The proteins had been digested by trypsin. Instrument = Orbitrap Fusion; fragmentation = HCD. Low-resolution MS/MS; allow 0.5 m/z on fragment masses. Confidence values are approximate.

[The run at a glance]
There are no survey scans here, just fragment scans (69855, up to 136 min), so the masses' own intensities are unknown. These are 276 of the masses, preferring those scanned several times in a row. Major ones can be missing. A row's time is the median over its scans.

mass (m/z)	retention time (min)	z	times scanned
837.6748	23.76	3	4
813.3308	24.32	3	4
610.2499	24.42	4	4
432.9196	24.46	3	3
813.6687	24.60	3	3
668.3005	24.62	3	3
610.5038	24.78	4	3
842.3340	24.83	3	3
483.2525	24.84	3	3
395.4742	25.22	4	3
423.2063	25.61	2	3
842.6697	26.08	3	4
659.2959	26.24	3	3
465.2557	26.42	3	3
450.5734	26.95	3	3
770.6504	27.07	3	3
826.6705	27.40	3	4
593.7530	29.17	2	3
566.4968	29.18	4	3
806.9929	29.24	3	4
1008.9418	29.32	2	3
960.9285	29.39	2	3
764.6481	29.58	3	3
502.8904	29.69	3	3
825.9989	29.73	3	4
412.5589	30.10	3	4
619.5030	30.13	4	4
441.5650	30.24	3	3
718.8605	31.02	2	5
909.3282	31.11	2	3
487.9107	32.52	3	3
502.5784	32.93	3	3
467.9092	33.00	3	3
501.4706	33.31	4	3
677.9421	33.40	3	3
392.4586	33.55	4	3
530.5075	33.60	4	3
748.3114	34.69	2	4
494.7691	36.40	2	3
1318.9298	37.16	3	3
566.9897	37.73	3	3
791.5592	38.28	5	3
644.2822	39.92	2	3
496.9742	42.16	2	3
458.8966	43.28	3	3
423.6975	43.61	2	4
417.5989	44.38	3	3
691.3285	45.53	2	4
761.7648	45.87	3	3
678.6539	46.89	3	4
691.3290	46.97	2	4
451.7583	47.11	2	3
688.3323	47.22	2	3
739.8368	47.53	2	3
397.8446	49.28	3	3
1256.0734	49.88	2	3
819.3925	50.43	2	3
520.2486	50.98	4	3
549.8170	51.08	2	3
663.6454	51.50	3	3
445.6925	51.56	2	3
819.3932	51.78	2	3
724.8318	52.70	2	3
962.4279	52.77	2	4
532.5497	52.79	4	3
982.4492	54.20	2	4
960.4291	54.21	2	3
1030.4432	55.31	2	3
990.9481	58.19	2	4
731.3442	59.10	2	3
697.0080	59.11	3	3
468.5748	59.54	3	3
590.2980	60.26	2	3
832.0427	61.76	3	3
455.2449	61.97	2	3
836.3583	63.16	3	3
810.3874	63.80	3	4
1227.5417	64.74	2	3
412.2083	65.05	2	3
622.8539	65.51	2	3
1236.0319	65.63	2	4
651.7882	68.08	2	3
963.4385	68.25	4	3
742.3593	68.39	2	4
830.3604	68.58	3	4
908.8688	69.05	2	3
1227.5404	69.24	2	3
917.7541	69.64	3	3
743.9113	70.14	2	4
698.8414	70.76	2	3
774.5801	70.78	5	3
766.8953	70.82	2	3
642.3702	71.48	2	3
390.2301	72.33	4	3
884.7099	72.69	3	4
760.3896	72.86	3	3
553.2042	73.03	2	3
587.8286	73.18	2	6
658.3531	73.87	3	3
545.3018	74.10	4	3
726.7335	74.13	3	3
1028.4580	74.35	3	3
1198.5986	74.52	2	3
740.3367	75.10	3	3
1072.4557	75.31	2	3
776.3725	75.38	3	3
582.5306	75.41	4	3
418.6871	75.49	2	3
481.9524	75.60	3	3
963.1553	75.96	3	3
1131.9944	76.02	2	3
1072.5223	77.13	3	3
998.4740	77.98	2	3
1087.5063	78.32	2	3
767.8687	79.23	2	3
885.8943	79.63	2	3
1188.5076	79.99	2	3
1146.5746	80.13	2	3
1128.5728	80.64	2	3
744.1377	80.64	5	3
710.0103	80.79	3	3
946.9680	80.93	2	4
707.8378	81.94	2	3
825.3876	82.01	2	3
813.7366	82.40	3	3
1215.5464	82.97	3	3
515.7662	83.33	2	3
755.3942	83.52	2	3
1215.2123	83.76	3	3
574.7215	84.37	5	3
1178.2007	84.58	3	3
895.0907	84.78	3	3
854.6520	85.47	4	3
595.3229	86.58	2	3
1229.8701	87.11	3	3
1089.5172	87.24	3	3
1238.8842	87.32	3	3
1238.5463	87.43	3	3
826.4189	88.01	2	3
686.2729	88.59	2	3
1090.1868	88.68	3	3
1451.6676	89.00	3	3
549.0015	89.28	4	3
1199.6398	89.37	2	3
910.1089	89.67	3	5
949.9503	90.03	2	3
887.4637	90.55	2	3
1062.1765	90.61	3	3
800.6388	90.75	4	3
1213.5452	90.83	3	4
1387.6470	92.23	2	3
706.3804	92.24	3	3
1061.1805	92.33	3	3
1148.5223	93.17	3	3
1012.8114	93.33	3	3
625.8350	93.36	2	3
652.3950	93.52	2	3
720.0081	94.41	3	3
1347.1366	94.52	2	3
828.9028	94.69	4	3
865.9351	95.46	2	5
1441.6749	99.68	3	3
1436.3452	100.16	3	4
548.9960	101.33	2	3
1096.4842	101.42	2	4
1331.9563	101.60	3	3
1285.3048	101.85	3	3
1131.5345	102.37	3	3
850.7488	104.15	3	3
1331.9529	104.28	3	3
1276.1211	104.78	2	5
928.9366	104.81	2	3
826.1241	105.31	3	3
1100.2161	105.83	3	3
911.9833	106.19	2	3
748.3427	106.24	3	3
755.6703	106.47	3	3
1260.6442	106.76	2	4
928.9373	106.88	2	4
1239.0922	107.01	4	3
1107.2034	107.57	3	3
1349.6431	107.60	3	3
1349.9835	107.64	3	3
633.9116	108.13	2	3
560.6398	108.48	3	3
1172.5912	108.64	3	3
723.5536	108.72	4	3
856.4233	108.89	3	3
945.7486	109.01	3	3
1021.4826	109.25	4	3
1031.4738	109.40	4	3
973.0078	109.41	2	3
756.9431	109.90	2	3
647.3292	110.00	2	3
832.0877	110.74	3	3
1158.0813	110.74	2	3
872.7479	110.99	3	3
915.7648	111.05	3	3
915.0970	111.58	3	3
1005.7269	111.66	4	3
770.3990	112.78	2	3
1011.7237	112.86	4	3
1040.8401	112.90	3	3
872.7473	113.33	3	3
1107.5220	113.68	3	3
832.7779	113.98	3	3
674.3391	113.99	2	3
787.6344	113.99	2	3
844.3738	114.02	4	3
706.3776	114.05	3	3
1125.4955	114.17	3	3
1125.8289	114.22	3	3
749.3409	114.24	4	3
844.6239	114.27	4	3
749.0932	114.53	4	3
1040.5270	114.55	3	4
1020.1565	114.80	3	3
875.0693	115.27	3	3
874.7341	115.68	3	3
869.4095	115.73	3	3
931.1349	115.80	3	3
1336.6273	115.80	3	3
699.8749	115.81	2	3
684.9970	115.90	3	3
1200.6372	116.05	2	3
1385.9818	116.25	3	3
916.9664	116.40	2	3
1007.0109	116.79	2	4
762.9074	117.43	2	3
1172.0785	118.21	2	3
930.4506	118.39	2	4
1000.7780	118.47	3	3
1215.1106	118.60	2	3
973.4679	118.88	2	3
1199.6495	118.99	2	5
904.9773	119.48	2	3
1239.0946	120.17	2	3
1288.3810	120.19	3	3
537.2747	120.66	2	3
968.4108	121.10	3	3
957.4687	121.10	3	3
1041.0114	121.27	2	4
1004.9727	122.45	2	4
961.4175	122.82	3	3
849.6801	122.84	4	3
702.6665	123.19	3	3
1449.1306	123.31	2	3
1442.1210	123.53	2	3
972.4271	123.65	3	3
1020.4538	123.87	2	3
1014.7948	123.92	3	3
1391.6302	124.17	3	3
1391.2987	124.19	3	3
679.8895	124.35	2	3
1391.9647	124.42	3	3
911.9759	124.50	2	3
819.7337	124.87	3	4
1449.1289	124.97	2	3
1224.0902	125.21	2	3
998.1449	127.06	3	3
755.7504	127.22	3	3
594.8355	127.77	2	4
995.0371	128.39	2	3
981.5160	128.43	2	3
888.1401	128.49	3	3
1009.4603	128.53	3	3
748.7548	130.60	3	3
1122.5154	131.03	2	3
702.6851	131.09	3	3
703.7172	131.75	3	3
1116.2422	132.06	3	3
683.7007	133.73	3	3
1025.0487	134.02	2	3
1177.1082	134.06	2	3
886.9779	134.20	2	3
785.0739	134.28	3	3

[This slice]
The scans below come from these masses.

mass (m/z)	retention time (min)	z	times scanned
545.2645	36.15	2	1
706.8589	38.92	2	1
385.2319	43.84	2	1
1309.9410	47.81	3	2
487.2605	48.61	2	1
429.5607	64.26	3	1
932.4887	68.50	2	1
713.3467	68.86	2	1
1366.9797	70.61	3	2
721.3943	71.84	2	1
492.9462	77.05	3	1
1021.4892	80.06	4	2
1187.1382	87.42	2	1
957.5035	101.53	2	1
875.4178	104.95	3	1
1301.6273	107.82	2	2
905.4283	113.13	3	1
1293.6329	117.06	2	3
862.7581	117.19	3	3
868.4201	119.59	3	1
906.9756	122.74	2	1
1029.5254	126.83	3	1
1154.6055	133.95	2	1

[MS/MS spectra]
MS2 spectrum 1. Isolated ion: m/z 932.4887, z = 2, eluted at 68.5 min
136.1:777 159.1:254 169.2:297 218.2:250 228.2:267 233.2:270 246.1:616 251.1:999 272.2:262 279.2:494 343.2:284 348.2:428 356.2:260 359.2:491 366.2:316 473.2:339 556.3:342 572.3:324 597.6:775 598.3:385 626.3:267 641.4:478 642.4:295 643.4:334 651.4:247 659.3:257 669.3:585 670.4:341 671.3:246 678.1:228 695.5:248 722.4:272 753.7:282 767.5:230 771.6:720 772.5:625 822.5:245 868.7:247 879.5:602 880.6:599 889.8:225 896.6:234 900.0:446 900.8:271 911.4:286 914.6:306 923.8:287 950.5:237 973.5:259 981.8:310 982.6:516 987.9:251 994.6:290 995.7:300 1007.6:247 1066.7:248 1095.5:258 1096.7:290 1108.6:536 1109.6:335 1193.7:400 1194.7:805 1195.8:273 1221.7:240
Labelled peaks:
343.2  y3
822.5  y7
879.5  y8
994.6  y9
1108.6  y10
1221.7  y11
753.7  y14(2+)
359.2  b3
473.2  b4
572.3  b5
643.4  b6
228.2  y2-H2O
626.3  b6-NH3
218.2  a2
246.1  b2 or y2
923.8  precursor-H2O(2+)
1109.6  y10 isotope
Best candidate: NMINVALNN[+0.9840]GTLQHPVK
Match confidence: 0.95
Next best: none

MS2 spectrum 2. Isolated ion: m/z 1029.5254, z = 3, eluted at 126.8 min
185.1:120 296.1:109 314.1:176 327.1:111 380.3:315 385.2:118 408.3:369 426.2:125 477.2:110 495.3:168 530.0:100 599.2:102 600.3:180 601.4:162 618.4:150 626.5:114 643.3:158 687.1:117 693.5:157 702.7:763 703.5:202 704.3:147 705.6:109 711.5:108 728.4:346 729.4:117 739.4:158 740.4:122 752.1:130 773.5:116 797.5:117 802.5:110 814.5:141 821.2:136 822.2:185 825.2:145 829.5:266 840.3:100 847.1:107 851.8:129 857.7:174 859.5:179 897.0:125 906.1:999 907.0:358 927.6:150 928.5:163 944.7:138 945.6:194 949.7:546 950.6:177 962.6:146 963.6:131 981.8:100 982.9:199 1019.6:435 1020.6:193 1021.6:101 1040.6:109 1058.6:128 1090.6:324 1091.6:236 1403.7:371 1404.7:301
Labelled peaks:
728.4  y6
859.5  y7
962.6  y8
1019.6  y9
1090.6  y10
1403.7  y13
702.7  y13(2+)
752.1  y14(2+)
857.7  y17(2+)
906.1  y18(2+)
949.7  y19(2+)
185.1  b2
618.4  b6
814.5  b8
927.6  b9
711.5  y6-NH3
897.0  y18-H2O(2+)
600.3  b6-H2O
797.5  b8-NH3
729.4  y6 isotope
1020.6  y9 isotope
1091.6  y10 isotope
1404.7  y13 isotope
Best candidate: LATMSNPVLM[+15.9949]LSPGPGVPSEAGCMPELLTR selected as M+2
Match confidence: 0.50
Next best: LATMSNPVLMLSP[+15.9949]GPGVPSEAGCMPELLTR selected as M+2 (prob. 0.25); LATMSNPVLMLSPGP[+15.9949]GVPSEAGCMPELLTR selected as M+2 (prob. 0.15)
These differ only in where the modification sits.

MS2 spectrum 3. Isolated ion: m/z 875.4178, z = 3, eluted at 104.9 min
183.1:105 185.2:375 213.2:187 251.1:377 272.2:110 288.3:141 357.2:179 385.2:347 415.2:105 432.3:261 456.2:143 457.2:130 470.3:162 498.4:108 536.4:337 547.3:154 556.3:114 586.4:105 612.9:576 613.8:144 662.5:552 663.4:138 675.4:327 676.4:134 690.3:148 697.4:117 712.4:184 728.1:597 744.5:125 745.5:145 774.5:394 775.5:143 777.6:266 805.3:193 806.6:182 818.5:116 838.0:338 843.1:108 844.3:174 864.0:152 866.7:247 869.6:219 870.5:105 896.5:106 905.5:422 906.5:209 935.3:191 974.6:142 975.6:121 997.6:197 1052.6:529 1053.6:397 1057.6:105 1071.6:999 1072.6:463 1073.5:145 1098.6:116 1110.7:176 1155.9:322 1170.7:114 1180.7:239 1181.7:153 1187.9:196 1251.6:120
Labelled peaks:
288.3  y2
744.5  y6
974.6  y8
1071.6  y9
536.4  y9(2+)
1170.7  y10
805.3  y14(2+)
935.3  y16(2+)
1187.9  y20(2+)
838.0  y21(3+)
251.1  b2
183.1  b3(2+)
612.9  b10(2+)
662.5  b11(2+)
728.1  b12(2+)
777.6  b13(2+)
498.4  y4-H2O
1072.6  y9 isotope
Best candidate: LHNM[+15.9949]EDLFGEVMVPTEEVVEIR with a sodium ion in place of a proton (+21.982 Da) (unlocalised)
Match confidence: 0.90
Next best: none

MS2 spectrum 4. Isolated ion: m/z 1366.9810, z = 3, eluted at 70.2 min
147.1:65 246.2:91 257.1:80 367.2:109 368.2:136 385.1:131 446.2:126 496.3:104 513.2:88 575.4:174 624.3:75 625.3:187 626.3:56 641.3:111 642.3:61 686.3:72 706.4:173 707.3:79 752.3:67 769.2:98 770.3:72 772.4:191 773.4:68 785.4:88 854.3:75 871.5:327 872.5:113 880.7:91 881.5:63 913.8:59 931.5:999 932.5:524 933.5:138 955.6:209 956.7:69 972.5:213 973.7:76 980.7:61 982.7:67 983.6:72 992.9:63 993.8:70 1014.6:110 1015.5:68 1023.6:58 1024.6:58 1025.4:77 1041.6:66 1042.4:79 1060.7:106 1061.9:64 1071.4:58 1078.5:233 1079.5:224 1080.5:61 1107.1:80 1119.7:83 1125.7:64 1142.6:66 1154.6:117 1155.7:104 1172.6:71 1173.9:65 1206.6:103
Labelled peaks:
147.1  y1
246.2  y2
446.2  y4
575.4  y5
706.4  y6
931.5  y8
1078.5  y9
1206.6  y10
980.7  y16(2+)
367.2  b3
496.3  b4
625.3  b5
772.4  b6
871.5  b7
972.5  b8
1041.6  b9-H2O
1042.4  b9-NH3
1154.6  b10-H2O
1125.7  b19-H2O(2+)
626.3  b5 isotope
707.3  y6 isotope
773.4  b6 isotope
872.5  b7 isotope
932.5  y8 isotope
973.7  b8 isotope
1155.7  b10-H2O isotope
Best candidate: TQHEEFVTSLAQQQQQQQQQQQQLQM[+15.9949]PQMEAEVK
Match confidence: 0.99
Next best: none

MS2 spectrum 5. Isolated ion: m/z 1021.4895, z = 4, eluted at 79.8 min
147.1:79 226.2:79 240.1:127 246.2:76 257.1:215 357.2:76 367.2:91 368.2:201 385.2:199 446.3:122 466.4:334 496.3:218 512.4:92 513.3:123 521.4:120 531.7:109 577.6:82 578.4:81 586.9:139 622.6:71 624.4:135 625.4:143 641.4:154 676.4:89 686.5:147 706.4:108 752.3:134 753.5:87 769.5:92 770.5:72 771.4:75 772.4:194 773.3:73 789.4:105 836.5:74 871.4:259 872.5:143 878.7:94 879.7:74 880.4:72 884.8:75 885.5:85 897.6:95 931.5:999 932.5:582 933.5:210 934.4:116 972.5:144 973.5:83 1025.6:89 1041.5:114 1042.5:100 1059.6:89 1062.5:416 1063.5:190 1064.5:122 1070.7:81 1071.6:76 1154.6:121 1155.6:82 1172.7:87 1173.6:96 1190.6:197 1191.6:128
Against scan 4, this peptide measures about 15.99 Da lighter. The peaks in common include scan 4's b6, b7, b8, y1, y2, y4, y6 and y8. Moved by the same mass: scan 4's y9 to 1062.5, y10 to 1190.6.
Labelled peaks:
147.1  y1
246.2  y2
446.3  y4
706.4  y6
931.5  y8
466.4  y8(2+)
1062.5  y9
1190.6  y10
367.2  b3
496.3  b4
625.4  b5
772.4  b6
871.4  b7
972.5  b8
1059.6  b9
1172.7  b10
586.9  b10(2+)
622.6  b11(2+)
686.5  b12(2+)
878.7  b15(2+)
1070.7  b18(2+)
357.2  y3-H2O
1173.6  y10-NH3
1041.5  b9-H2O
1154.6  b10-H2O
773.3  b6 isotope
872.5  b7 isotope
932.5  y8 isotope
973.5  b8 isotope
1063.5  y9 isotope
1155.6  b10-H2O isotope
1191.6  y10 isotope
Best candidate: TQHEEFVTSLAQQQQQQQQQQQQLQMPQMEAEVK
Match confidence: 0.99
Next best: none

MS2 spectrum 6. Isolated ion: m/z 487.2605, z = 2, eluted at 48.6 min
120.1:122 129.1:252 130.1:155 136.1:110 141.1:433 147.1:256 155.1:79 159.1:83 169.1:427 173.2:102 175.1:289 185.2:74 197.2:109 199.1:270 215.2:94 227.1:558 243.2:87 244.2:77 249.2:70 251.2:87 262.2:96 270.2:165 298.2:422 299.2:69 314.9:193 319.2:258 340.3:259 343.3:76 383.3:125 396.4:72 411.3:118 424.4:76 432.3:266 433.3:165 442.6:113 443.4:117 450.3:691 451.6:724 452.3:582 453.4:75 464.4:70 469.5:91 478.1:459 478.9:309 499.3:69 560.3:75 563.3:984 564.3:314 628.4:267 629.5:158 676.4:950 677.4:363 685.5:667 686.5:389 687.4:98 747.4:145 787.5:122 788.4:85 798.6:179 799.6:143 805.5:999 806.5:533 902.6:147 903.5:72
Labelled peaks:
175.1  y1
262.2  y2
319.2  y3
450.3  y4
563.3  y5
676.4  y6
805.5  y7
902.6  y8
451.6  y8(2+)
169.1  b2
298.2  b3
411.3  b4
141.1  a2
270.2  a3
383.3  a4
478.1  precursor-H2O(2+)
564.3  y5 isotope
677.4  y6 isotope
806.5  y7 isotope
903.5  y8 isotope
Best candidate: APEILMGSR
Match confidence: 0.99
Next best: none

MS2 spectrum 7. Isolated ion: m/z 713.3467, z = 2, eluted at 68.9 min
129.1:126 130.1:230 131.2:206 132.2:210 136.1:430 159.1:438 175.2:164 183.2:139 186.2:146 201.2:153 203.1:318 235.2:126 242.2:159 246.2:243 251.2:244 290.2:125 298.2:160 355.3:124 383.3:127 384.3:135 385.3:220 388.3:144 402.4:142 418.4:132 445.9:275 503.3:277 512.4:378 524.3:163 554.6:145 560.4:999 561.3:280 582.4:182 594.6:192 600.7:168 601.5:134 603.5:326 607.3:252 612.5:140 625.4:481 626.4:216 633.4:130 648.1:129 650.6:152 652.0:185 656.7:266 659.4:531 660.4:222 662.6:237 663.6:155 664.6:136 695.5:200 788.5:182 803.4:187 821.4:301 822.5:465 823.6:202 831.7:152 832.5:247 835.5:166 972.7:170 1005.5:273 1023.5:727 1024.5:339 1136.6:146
Labelled peaks:
132.2  y1
203.1  y2
290.2  y3
524.3  b4
625.4  b5
821.4  b7
1023.5  b9
512.4  b9(2+)
1136.6  b10
385.3  y4-H2O
607.3  b5-H2O
803.4  b7-H2O
1005.5  b9-H2O
626.4  b5 isotope
1024.5  b9 isotope
Best candidate: EEQHTPVSDISAL
Match confidence: 0.99
Next best: none

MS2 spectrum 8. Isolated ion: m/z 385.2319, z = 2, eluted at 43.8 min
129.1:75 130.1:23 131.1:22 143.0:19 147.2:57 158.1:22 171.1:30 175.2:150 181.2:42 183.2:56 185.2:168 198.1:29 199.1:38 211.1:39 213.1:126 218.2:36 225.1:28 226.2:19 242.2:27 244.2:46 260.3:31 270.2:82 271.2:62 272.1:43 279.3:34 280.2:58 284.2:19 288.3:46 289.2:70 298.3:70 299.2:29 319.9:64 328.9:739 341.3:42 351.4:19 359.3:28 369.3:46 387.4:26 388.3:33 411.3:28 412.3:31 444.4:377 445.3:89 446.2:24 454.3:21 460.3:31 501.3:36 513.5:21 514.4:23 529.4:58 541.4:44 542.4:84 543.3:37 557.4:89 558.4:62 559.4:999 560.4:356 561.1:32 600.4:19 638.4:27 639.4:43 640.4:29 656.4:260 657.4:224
Labelled peaks:
175.2  y1
359.3  y3
559.4  y5
656.4  y6
328.9  y6(2+)
211.1  b2
411.3  b4
541.4  y5-H2O
542.4  y5-NH3
638.4  y6-H2O
183.2  a2
543.3  y5-NH3 isotope
560.4  y5 isotope
Best candidate: LPLSSPR
Match confidence: 0.45
Next best: LPISSPR (prob. 0.45)
I/L variants: identical fragment masses.

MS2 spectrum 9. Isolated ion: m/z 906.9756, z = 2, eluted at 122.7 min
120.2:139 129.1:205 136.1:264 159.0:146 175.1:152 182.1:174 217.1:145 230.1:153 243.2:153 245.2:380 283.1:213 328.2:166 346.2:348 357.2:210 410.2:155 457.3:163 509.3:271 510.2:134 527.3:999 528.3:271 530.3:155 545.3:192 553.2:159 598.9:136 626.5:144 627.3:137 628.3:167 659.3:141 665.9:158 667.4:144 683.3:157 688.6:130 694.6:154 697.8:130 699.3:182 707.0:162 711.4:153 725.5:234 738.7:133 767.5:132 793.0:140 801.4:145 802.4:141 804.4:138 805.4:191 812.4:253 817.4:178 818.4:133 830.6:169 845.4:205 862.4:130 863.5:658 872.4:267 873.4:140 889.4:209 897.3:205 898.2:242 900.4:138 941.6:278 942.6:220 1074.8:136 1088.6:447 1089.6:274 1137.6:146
Labelled peaks:
182.1  y1
283.1  y2
527.3  y4
628.3  y5
725.5  y6
872.4  y7
230.1  b2
457.3  b4
699.3  b6
812.4  b7
941.6  b8
1088.6  b9
509.3  y4-H2O
898.2  precursor-H2O(2+)
120.2  F immonium
136.1  Y immonium
528.3  y4 isotope
873.4  y7 isotope
1089.6  b9 isotope
Best candidate: TKLNELLEFPTPFTY
Match confidence: 0.99
Next best: none

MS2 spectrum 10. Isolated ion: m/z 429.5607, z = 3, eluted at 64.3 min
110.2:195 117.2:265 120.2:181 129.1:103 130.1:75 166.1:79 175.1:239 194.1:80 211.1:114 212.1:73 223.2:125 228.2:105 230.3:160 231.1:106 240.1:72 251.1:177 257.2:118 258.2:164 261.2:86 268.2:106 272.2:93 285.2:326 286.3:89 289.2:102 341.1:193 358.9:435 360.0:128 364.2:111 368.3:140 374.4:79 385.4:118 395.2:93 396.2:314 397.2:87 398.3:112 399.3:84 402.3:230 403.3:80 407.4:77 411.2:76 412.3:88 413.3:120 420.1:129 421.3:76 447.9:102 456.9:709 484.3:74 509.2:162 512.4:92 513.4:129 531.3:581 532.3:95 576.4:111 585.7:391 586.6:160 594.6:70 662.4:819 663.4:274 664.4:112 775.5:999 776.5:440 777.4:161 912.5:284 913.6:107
Labelled peaks:
175.1  y1
289.2  y2
402.3  y3
531.3  y4
662.4  y5
775.5  y6
912.5  y7
456.9  y7(2+)
594.6  y9(2+)
228.2  b2
512.4  b4
272.2  y2-NH3
211.1  b2-NH3
484.3  a4
110.2  H immonium
120.2  F immonium
403.3  y3 isotope
532.3  y4 isotope
663.4  y5 isotope
776.5  y6 isotope
913.6  y7 isotope
Best candidate: VQFHLMELNR
Match confidence: 0.99
Next best: none

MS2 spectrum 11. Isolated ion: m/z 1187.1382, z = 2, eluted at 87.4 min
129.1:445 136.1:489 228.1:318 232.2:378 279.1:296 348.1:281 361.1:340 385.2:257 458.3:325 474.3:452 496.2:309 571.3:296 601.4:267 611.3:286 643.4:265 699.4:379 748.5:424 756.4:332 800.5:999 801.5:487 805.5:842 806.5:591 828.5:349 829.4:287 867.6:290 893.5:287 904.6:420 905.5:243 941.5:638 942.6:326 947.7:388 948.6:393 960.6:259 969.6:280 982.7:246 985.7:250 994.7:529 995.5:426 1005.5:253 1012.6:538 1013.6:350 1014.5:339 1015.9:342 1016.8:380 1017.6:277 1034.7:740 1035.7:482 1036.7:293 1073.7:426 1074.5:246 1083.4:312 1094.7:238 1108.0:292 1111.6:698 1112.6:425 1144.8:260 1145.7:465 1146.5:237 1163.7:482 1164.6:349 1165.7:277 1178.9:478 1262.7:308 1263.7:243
Labelled peaks:
232.2  y2
361.1  y3
474.3  y4
800.5  y7
947.7  y8
1034.7  y9
1163.7  y10
1262.7  y11
1073.7  y19(2+)
228.1  b2
458.3  b4
571.3  b5
699.4  b6
828.5  b7
941.5  b8
1012.6  b9
1111.6  b10
1094.7  b10-NH3
801.5  y7 isotope
942.6  b8 isotope
1013.6  b9 isotope
1035.7  y9 isotope
1112.6  b10 isotope
1164.6  y10 isotope
1263.7  y11 isotope
Best candidate: VKDDLQELAVVESFPTKIEGR
Match confidence: 0.99
Next best: none

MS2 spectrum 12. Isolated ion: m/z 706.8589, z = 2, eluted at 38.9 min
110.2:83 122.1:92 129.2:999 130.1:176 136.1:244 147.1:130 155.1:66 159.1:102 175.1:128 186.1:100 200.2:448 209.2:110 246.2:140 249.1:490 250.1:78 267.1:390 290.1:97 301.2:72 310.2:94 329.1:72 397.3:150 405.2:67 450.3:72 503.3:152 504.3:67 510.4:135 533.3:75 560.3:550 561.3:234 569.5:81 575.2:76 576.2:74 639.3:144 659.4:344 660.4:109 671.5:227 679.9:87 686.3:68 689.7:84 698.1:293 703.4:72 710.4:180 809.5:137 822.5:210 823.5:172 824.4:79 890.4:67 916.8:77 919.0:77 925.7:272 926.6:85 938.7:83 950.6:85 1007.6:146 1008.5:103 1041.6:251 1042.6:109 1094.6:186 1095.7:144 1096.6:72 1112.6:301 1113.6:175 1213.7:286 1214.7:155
Labelled peaks:
147.1  y1
310.2  y2
397.3  y3
510.4  y4
639.3  y5
710.4  y6
809.5  y7
405.2  y7(2+)
938.7  y8
1041.6  y9
1112.6  y10
1213.7  y11
671.5  y12(2+)
200.2  b2
301.2  b3
703.4  b7
129.2  y1-H2O
1094.6  y10-H2O
686.3  b7-NH3
698.1  precursor-H2O(2+)
136.1  Y immonium
1042.6  y9 isotope
1095.7  y10-H2O isotope
1113.6  y10 isotope
1214.7  y11 isotope
Best candidate: AKTACEVAEISYK
Match confidence: 0.90
Next best: none

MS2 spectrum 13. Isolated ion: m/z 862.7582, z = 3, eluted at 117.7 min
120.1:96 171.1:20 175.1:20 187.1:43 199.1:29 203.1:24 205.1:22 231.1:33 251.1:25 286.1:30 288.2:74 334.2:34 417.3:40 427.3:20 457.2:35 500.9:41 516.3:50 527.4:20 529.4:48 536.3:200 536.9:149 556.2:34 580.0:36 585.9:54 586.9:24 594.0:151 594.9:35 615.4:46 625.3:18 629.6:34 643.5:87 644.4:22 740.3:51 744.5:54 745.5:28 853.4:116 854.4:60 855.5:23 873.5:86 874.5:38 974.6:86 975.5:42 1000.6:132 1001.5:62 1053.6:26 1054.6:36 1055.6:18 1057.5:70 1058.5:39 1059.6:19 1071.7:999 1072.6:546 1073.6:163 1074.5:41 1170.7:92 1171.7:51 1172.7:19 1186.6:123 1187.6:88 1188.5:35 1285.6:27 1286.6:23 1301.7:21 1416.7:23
Relative to scan 3, the neutral mass is about 37.98 Da lighter. The peaks in common include scan 3's b2, y2, y6, y8, y9, y9(2+) and y10. Shifted by that mass, divided by the ion's charge: scan 3's b10(2+) to 594.0, b11(2+) to 643.5.
Labelled peaks:
175.1  y1
288.2  y2
417.3  y3
516.3  y4
615.4  y5
744.5  y6
873.5  y7
974.6  y8
1071.7  y9
536.3  y9(2+)
1170.7  y10
585.9  y10(2+)
1301.7  y11
251.1  b2
625.3  b5
740.3  b6
853.4  b7
1000.6  b8
500.9  b8(2+)
1057.5  b9
529.4  b9(2+)
1186.6  b10
594.0  b10(2+)
1285.6  b11
643.5  b11(2+)
1416.7  b12
1053.6  y9-H2O
1054.6  y9-NH3
120.1  F immonium
745.5  y6 isotope
854.4  b7 isotope
874.5  y7 isotope
975.5  y8 isotope
1001.5  b8 isotope
1055.6  y9-NH3 isotope
1058.5  b9 isotope
1072.6  y9 isotope
1171.7  y10 isotope
1187.6  b10 isotope
1286.6  b11 isotope
Best candidate: LHNMEDLFGEVMVPTEEVVEIR
Match confidence: 0.99
Next best: none

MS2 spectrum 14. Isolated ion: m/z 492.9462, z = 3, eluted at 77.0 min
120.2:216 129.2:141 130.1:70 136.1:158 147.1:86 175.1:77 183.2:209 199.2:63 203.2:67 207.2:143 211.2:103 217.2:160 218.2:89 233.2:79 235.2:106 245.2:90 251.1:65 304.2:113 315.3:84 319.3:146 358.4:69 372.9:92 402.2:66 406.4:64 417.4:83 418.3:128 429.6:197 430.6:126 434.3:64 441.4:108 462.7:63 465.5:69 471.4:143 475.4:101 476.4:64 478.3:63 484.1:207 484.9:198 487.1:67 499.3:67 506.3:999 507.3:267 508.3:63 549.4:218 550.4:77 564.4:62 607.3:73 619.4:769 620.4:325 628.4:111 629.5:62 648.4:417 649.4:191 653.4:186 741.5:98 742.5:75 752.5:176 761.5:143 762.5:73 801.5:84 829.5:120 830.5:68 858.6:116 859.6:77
Labelled peaks:
147.1  y1
218.2  y2
319.3  y3
418.3  y4
549.4  y5
648.4  y6
761.5  y7
858.6  y8
304.2  b2
506.3  b4
619.4  b5
829.5  b7
406.4  b7-H2O(2+)
129.2  a1 or y1-H2O
120.2  F immonium
507.3  b4 isotope
550.4  y5 isotope
620.4  b5 isotope
649.4  y6 isotope
762.5  y7 isotope
830.5  b7 isotope
859.6  y8 isotope
Best candidate: RFSDIPIVMVTAK
Match confidence: 0.99
Next best: none

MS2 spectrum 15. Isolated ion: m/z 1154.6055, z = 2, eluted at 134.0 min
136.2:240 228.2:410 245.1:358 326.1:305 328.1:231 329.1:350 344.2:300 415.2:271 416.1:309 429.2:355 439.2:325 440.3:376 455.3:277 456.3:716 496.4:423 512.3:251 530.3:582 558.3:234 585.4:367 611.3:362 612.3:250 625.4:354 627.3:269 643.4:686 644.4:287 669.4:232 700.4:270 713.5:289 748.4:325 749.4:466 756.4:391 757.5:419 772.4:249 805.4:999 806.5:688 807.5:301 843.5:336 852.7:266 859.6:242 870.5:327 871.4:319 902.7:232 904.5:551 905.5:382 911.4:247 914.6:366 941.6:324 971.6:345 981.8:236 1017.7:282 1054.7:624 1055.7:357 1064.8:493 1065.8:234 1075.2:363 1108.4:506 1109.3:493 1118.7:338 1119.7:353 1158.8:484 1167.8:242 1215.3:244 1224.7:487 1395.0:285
Labelled peaks:
456.3  y4
585.4  y5
700.4  y6
941.6  y8
1054.7  y9
1167.8  y10
1224.7  y11
669.4  y12(2+)
1395.0  y13
245.1  b2
344.2  b3
415.2  b4
530.3  b5
643.4  b6
772.4  b7
843.5  b8
914.6  b9
971.6  b10
326.1  b3-H2O
512.3  b5-H2O
625.4  b6-H2O
644.4  b6 isotope
1055.7  y9 isotope
Best candidate: DEVADLEAAGIGIIQIDEPALR
Match confidence: 0.99
Next best: none

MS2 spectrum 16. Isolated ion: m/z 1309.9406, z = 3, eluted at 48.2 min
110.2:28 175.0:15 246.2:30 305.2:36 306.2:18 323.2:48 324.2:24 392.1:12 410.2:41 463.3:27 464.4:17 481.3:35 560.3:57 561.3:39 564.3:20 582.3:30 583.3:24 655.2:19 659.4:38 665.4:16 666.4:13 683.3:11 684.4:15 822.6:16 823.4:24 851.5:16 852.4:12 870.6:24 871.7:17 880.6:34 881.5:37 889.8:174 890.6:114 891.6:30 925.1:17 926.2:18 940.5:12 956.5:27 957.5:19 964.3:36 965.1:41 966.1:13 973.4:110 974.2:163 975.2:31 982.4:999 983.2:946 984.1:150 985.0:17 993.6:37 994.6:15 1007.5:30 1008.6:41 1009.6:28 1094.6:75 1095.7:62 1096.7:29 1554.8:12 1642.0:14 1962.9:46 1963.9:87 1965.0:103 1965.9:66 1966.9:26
Labelled peaks: no assignments
Best candidate: unidentified

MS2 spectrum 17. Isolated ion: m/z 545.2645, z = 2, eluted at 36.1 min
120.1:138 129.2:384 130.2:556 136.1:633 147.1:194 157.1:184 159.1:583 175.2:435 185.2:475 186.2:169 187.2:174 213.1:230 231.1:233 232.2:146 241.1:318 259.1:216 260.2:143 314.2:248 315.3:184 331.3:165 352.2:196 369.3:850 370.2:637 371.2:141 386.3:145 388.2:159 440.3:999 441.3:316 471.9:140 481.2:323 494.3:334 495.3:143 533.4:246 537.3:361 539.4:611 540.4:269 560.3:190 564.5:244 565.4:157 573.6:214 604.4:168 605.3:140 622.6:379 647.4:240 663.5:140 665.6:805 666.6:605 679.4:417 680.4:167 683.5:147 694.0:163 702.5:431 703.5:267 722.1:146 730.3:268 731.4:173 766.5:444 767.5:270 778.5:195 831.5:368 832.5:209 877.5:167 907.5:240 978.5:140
Labelled peaks:
175.2  y1
369.3  y3
440.3  y4
539.4  y5
702.5  y6
831.5  y7
259.1  b2
388.2  b3
157.1  y1-H2O
241.1  b2-H2O
231.1  a2
136.1  Y immonium
441.3  y4 isotope
540.4  y5 isotope
832.5  y7 isotope
Best candidate: EEEYVAPPR
Match confidence: 0.99
Next best: none

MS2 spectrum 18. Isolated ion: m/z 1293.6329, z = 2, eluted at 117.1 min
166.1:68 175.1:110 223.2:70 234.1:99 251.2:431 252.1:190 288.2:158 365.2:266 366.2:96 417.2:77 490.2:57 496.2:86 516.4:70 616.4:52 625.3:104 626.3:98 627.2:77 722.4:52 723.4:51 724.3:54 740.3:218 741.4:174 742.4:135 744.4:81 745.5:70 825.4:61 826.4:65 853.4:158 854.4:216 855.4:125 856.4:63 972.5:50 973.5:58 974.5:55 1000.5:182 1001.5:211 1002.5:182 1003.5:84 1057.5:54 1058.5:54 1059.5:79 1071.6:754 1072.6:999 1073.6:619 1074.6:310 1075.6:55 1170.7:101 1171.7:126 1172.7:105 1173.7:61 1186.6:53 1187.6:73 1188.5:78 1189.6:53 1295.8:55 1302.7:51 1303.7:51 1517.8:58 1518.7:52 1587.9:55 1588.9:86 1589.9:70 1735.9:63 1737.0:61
Same neutral mass as scan 13, in a different charge state. Recurring here: that scan's y1, y2, y3, y4, y6, y8, y9 and y10.
Labelled peaks:
175.1  y1
288.2  y2
417.2  y3
516.4  y4
744.4  y6
974.5  y8
1071.6  y9
1170.7  y10
251.2  b2
365.2  b3
496.2  b4
625.3  b5
740.3  b6
853.4  b7
1000.5  b8
1057.5  b9
1186.6  b10
234.1  b2-NH3
722.4  b6-H2O
223.2  a2
825.4  a7
972.5  a8
Best candidate: LHNMEDLFGEVMVPTEEVVEIR
Match confidence: 0.99
Next best: none

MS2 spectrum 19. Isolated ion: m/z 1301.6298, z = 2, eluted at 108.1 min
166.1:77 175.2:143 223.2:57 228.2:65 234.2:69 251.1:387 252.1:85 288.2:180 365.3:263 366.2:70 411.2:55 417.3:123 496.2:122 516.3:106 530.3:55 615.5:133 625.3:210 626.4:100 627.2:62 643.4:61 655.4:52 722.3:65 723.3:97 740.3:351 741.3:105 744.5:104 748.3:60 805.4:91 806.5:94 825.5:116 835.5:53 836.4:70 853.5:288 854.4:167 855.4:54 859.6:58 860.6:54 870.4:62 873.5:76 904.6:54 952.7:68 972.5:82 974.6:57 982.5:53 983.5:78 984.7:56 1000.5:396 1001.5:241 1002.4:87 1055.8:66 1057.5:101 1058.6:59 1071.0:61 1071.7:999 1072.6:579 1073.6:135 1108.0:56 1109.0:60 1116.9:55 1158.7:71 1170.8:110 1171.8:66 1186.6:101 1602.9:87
Against scan 13, this peptide measures about 15.99 Da heavier. The peaks in common include scan 13's y3, y4, y5, y6, y7, y8, y9 and y10.
Labelled peaks:
175.2  y1
288.2  y2
417.3  y3
516.3  y4
615.5  y5
744.5  y6
873.5  y7
974.6  y8
1071.7  y9
1170.8  y10
1602.9  y14
251.1  b2
365.3  b3
496.2  b4
625.3  b5
740.3  b6
853.5  b7
1000.5  b8
1057.5  b9
1186.6  b10
643.4  b11(2+)
234.2  b2-NH3
722.3  b6-H2O
723.3  b6-NH3
835.5  b7-H2O
836.4  b7-NH3
982.5  b8-H2O
983.5  b8-NH3
223.2  a2
825.5  a7
972.5  a8
366.2  b3 isotope
626.4  b5 isotope
741.3  b6 isotope
854.4  b7 isotope
984.7  b8-NH3 isotope
1001.5  b8 isotope
1058.6  b9 isotope
1072.6  y9 isotope
1171.8  y10 isotope
Best candidate: LHNMEDLFGEVM[+15.9949]VPTEEVVEIR
Match confidence: 0.99
Next best: none

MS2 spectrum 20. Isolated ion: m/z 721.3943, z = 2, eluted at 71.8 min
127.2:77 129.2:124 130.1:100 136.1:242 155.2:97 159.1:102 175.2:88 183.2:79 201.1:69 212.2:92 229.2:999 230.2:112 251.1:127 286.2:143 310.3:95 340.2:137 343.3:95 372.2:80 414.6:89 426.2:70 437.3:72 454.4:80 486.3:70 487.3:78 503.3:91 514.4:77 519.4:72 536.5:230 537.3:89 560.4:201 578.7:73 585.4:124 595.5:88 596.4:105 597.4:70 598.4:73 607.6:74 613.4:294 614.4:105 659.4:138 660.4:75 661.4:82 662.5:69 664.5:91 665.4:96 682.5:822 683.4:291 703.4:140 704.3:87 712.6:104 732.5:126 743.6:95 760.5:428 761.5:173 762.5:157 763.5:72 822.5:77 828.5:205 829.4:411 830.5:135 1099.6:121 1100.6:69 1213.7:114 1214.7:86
Labelled peaks:
229.2  y2
286.2  y3
343.3  y4
682.5  y8
829.4  y9
514.4  b5
613.4  b6
760.5  b7
1099.6  b11
1213.7  b13
212.2  y2-NH3
426.2  b4-NH3
595.5  b6-H2O
596.4  b6-NH3
732.5  a7
585.4  y7 or a6
712.6  precursor-H2O(2+)
614.4  b6 isotope
683.4  y8 isotope
761.5  b7 isotope
830.5  y9 isotope
1100.6  b11 isotope
1214.7  b13 isotope
Best candidate: KLNSAVFPGGQGGPL
Match confidence: 0.99
Next best: none

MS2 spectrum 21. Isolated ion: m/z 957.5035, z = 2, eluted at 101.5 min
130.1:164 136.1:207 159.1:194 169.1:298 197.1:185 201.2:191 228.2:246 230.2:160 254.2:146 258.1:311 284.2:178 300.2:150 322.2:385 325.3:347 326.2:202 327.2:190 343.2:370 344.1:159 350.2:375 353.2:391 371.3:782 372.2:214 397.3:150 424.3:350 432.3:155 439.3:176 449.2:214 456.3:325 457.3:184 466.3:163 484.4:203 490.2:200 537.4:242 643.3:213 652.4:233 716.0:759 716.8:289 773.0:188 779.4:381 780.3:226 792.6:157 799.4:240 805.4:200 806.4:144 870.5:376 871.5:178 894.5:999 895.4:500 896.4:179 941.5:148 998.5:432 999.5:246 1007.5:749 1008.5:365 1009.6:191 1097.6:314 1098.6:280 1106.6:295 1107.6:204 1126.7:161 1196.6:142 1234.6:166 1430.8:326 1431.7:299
Labelled peaks:
490.2  y5
779.4  y8
894.5  y9
1007.5  y10
1106.6  y11
1234.6  y13
1430.8  y15
716.0  y15(2+)
201.2  b2
371.3  b4
484.4  b5
130.1  y1-NH3
353.2  b4-H2O
466.3  b5-H2O
372.2  b4 isotope
780.3  y8 isotope
895.4  y9 isotope
1008.5  y10 isotope
1107.6  y11 isotope
1431.7  y15 isotope
Best candidate: ISLGLPVGAVIN[+0.9840]CADNTGAK
Match confidence: 0.85
Next best: none

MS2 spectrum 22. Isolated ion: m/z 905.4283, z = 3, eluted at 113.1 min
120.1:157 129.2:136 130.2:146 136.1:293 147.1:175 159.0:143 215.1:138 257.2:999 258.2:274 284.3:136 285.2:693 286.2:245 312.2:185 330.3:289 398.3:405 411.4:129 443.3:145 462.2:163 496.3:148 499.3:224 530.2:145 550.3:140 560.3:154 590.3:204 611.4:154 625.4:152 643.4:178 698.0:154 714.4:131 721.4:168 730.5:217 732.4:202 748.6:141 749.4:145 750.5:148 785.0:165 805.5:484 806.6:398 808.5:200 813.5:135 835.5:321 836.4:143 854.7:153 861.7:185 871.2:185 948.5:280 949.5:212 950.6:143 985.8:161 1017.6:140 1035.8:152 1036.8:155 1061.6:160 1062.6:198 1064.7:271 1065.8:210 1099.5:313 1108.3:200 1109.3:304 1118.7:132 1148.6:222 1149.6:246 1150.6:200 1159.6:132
Labelled peaks: no assignments
Best candidate: no confident match

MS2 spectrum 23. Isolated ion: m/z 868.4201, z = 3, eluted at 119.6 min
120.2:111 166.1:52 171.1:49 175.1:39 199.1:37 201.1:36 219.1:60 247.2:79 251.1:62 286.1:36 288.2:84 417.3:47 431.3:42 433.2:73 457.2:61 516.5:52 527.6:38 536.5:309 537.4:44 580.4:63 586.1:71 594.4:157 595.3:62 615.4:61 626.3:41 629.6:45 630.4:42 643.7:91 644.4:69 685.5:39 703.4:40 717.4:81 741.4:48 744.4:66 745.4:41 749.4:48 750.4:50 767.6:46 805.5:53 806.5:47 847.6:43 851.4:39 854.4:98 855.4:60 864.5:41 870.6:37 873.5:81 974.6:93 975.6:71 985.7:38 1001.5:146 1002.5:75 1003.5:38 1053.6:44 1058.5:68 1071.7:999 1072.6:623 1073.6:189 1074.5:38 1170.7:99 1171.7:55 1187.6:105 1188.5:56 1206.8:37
Compared with scan 19, the neutral mass is about 0.99 Da heavier. Shared peaks include that scan's y3, y4, y5, y6, y7, y8, y9 and y10.
Labelled peaks:
175.1  y1
288.2  y2
417.3  y3
516.5  y4
615.4  y5
744.4  y6
873.5  y7
974.6  y8
1071.7  y9
536.5  y9(2+)
1170.7  y10
251.1  b2
626.3  b5
741.4  b6
854.4  b7
1001.5  b8
1058.5  b9
1187.6  b10
594.4  b10(2+)
643.7  b11(2+)
717.4  b12(2+)
1053.6  y9-H2O
120.2  F immonium
745.4  y6 isotope
975.6  y8 isotope
1002.5  b8 isotope
1072.6  y9 isotope
1171.7  y10 isotope
1188.5  b10 isotope
Best candidate: LHN[+0.9840]MEDLFGEVM[+15.9949]VPTEEVVEIR
Match confidence: 0.85
Next best: none

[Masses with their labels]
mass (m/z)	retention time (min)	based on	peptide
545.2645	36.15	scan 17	EEEYVAPPR
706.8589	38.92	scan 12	AKTACEVAEISYK
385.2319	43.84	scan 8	LPLSSPR (I or L uncertain)
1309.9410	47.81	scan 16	unknown
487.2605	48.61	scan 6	APEILMGSR
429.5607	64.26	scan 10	VQFHLMELNR
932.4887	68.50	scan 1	NMINVALNN[+0.9840]GTLQHPVK
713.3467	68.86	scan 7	EEQHTPVSDISAL
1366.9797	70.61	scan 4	TQHEEFVTSLAQQQQQQQQQQQQLQM[+15.9949]PQMEAEVK
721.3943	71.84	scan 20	KLNSAVFPGGQGGPL
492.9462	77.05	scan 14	RFSDIPIVMVTAK
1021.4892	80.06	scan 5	TQHEEFVTSLAQQQQQQQQQQQQLQMPQMEAEVK
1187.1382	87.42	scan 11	VKDDLQELAVVESFPTKIEGR
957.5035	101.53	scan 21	ISLGLPVGAVIN[+0.9840]CADNTGAK
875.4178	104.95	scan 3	LHNM[+15.9949]EDLFGEVMVPTEEVVEIR with a sodium ion in place of a proton (+21.982 Da) (unlocalised)
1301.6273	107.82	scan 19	LHNMEDLFGEVM[+15.9949]VPTEEVVEIR
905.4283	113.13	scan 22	unknown
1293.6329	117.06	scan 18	LHNMEDLFGEVMVPTEEVVEIR
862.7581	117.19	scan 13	LHNMEDLFGEVMVPTEEVVEIR
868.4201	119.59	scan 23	LHN[+0.9840]MEDLFGEVM[+15.9949]VPTEEVVEIR
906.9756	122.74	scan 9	TKLNELLEFPTPFTY
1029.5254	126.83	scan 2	LATMSNPVLM[+15.9949]LSPGPGVPSEAGCMPELLTR selected as M+2 (site uncertain)
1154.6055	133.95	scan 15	DEVADLEAAGIGIIQIDEPALR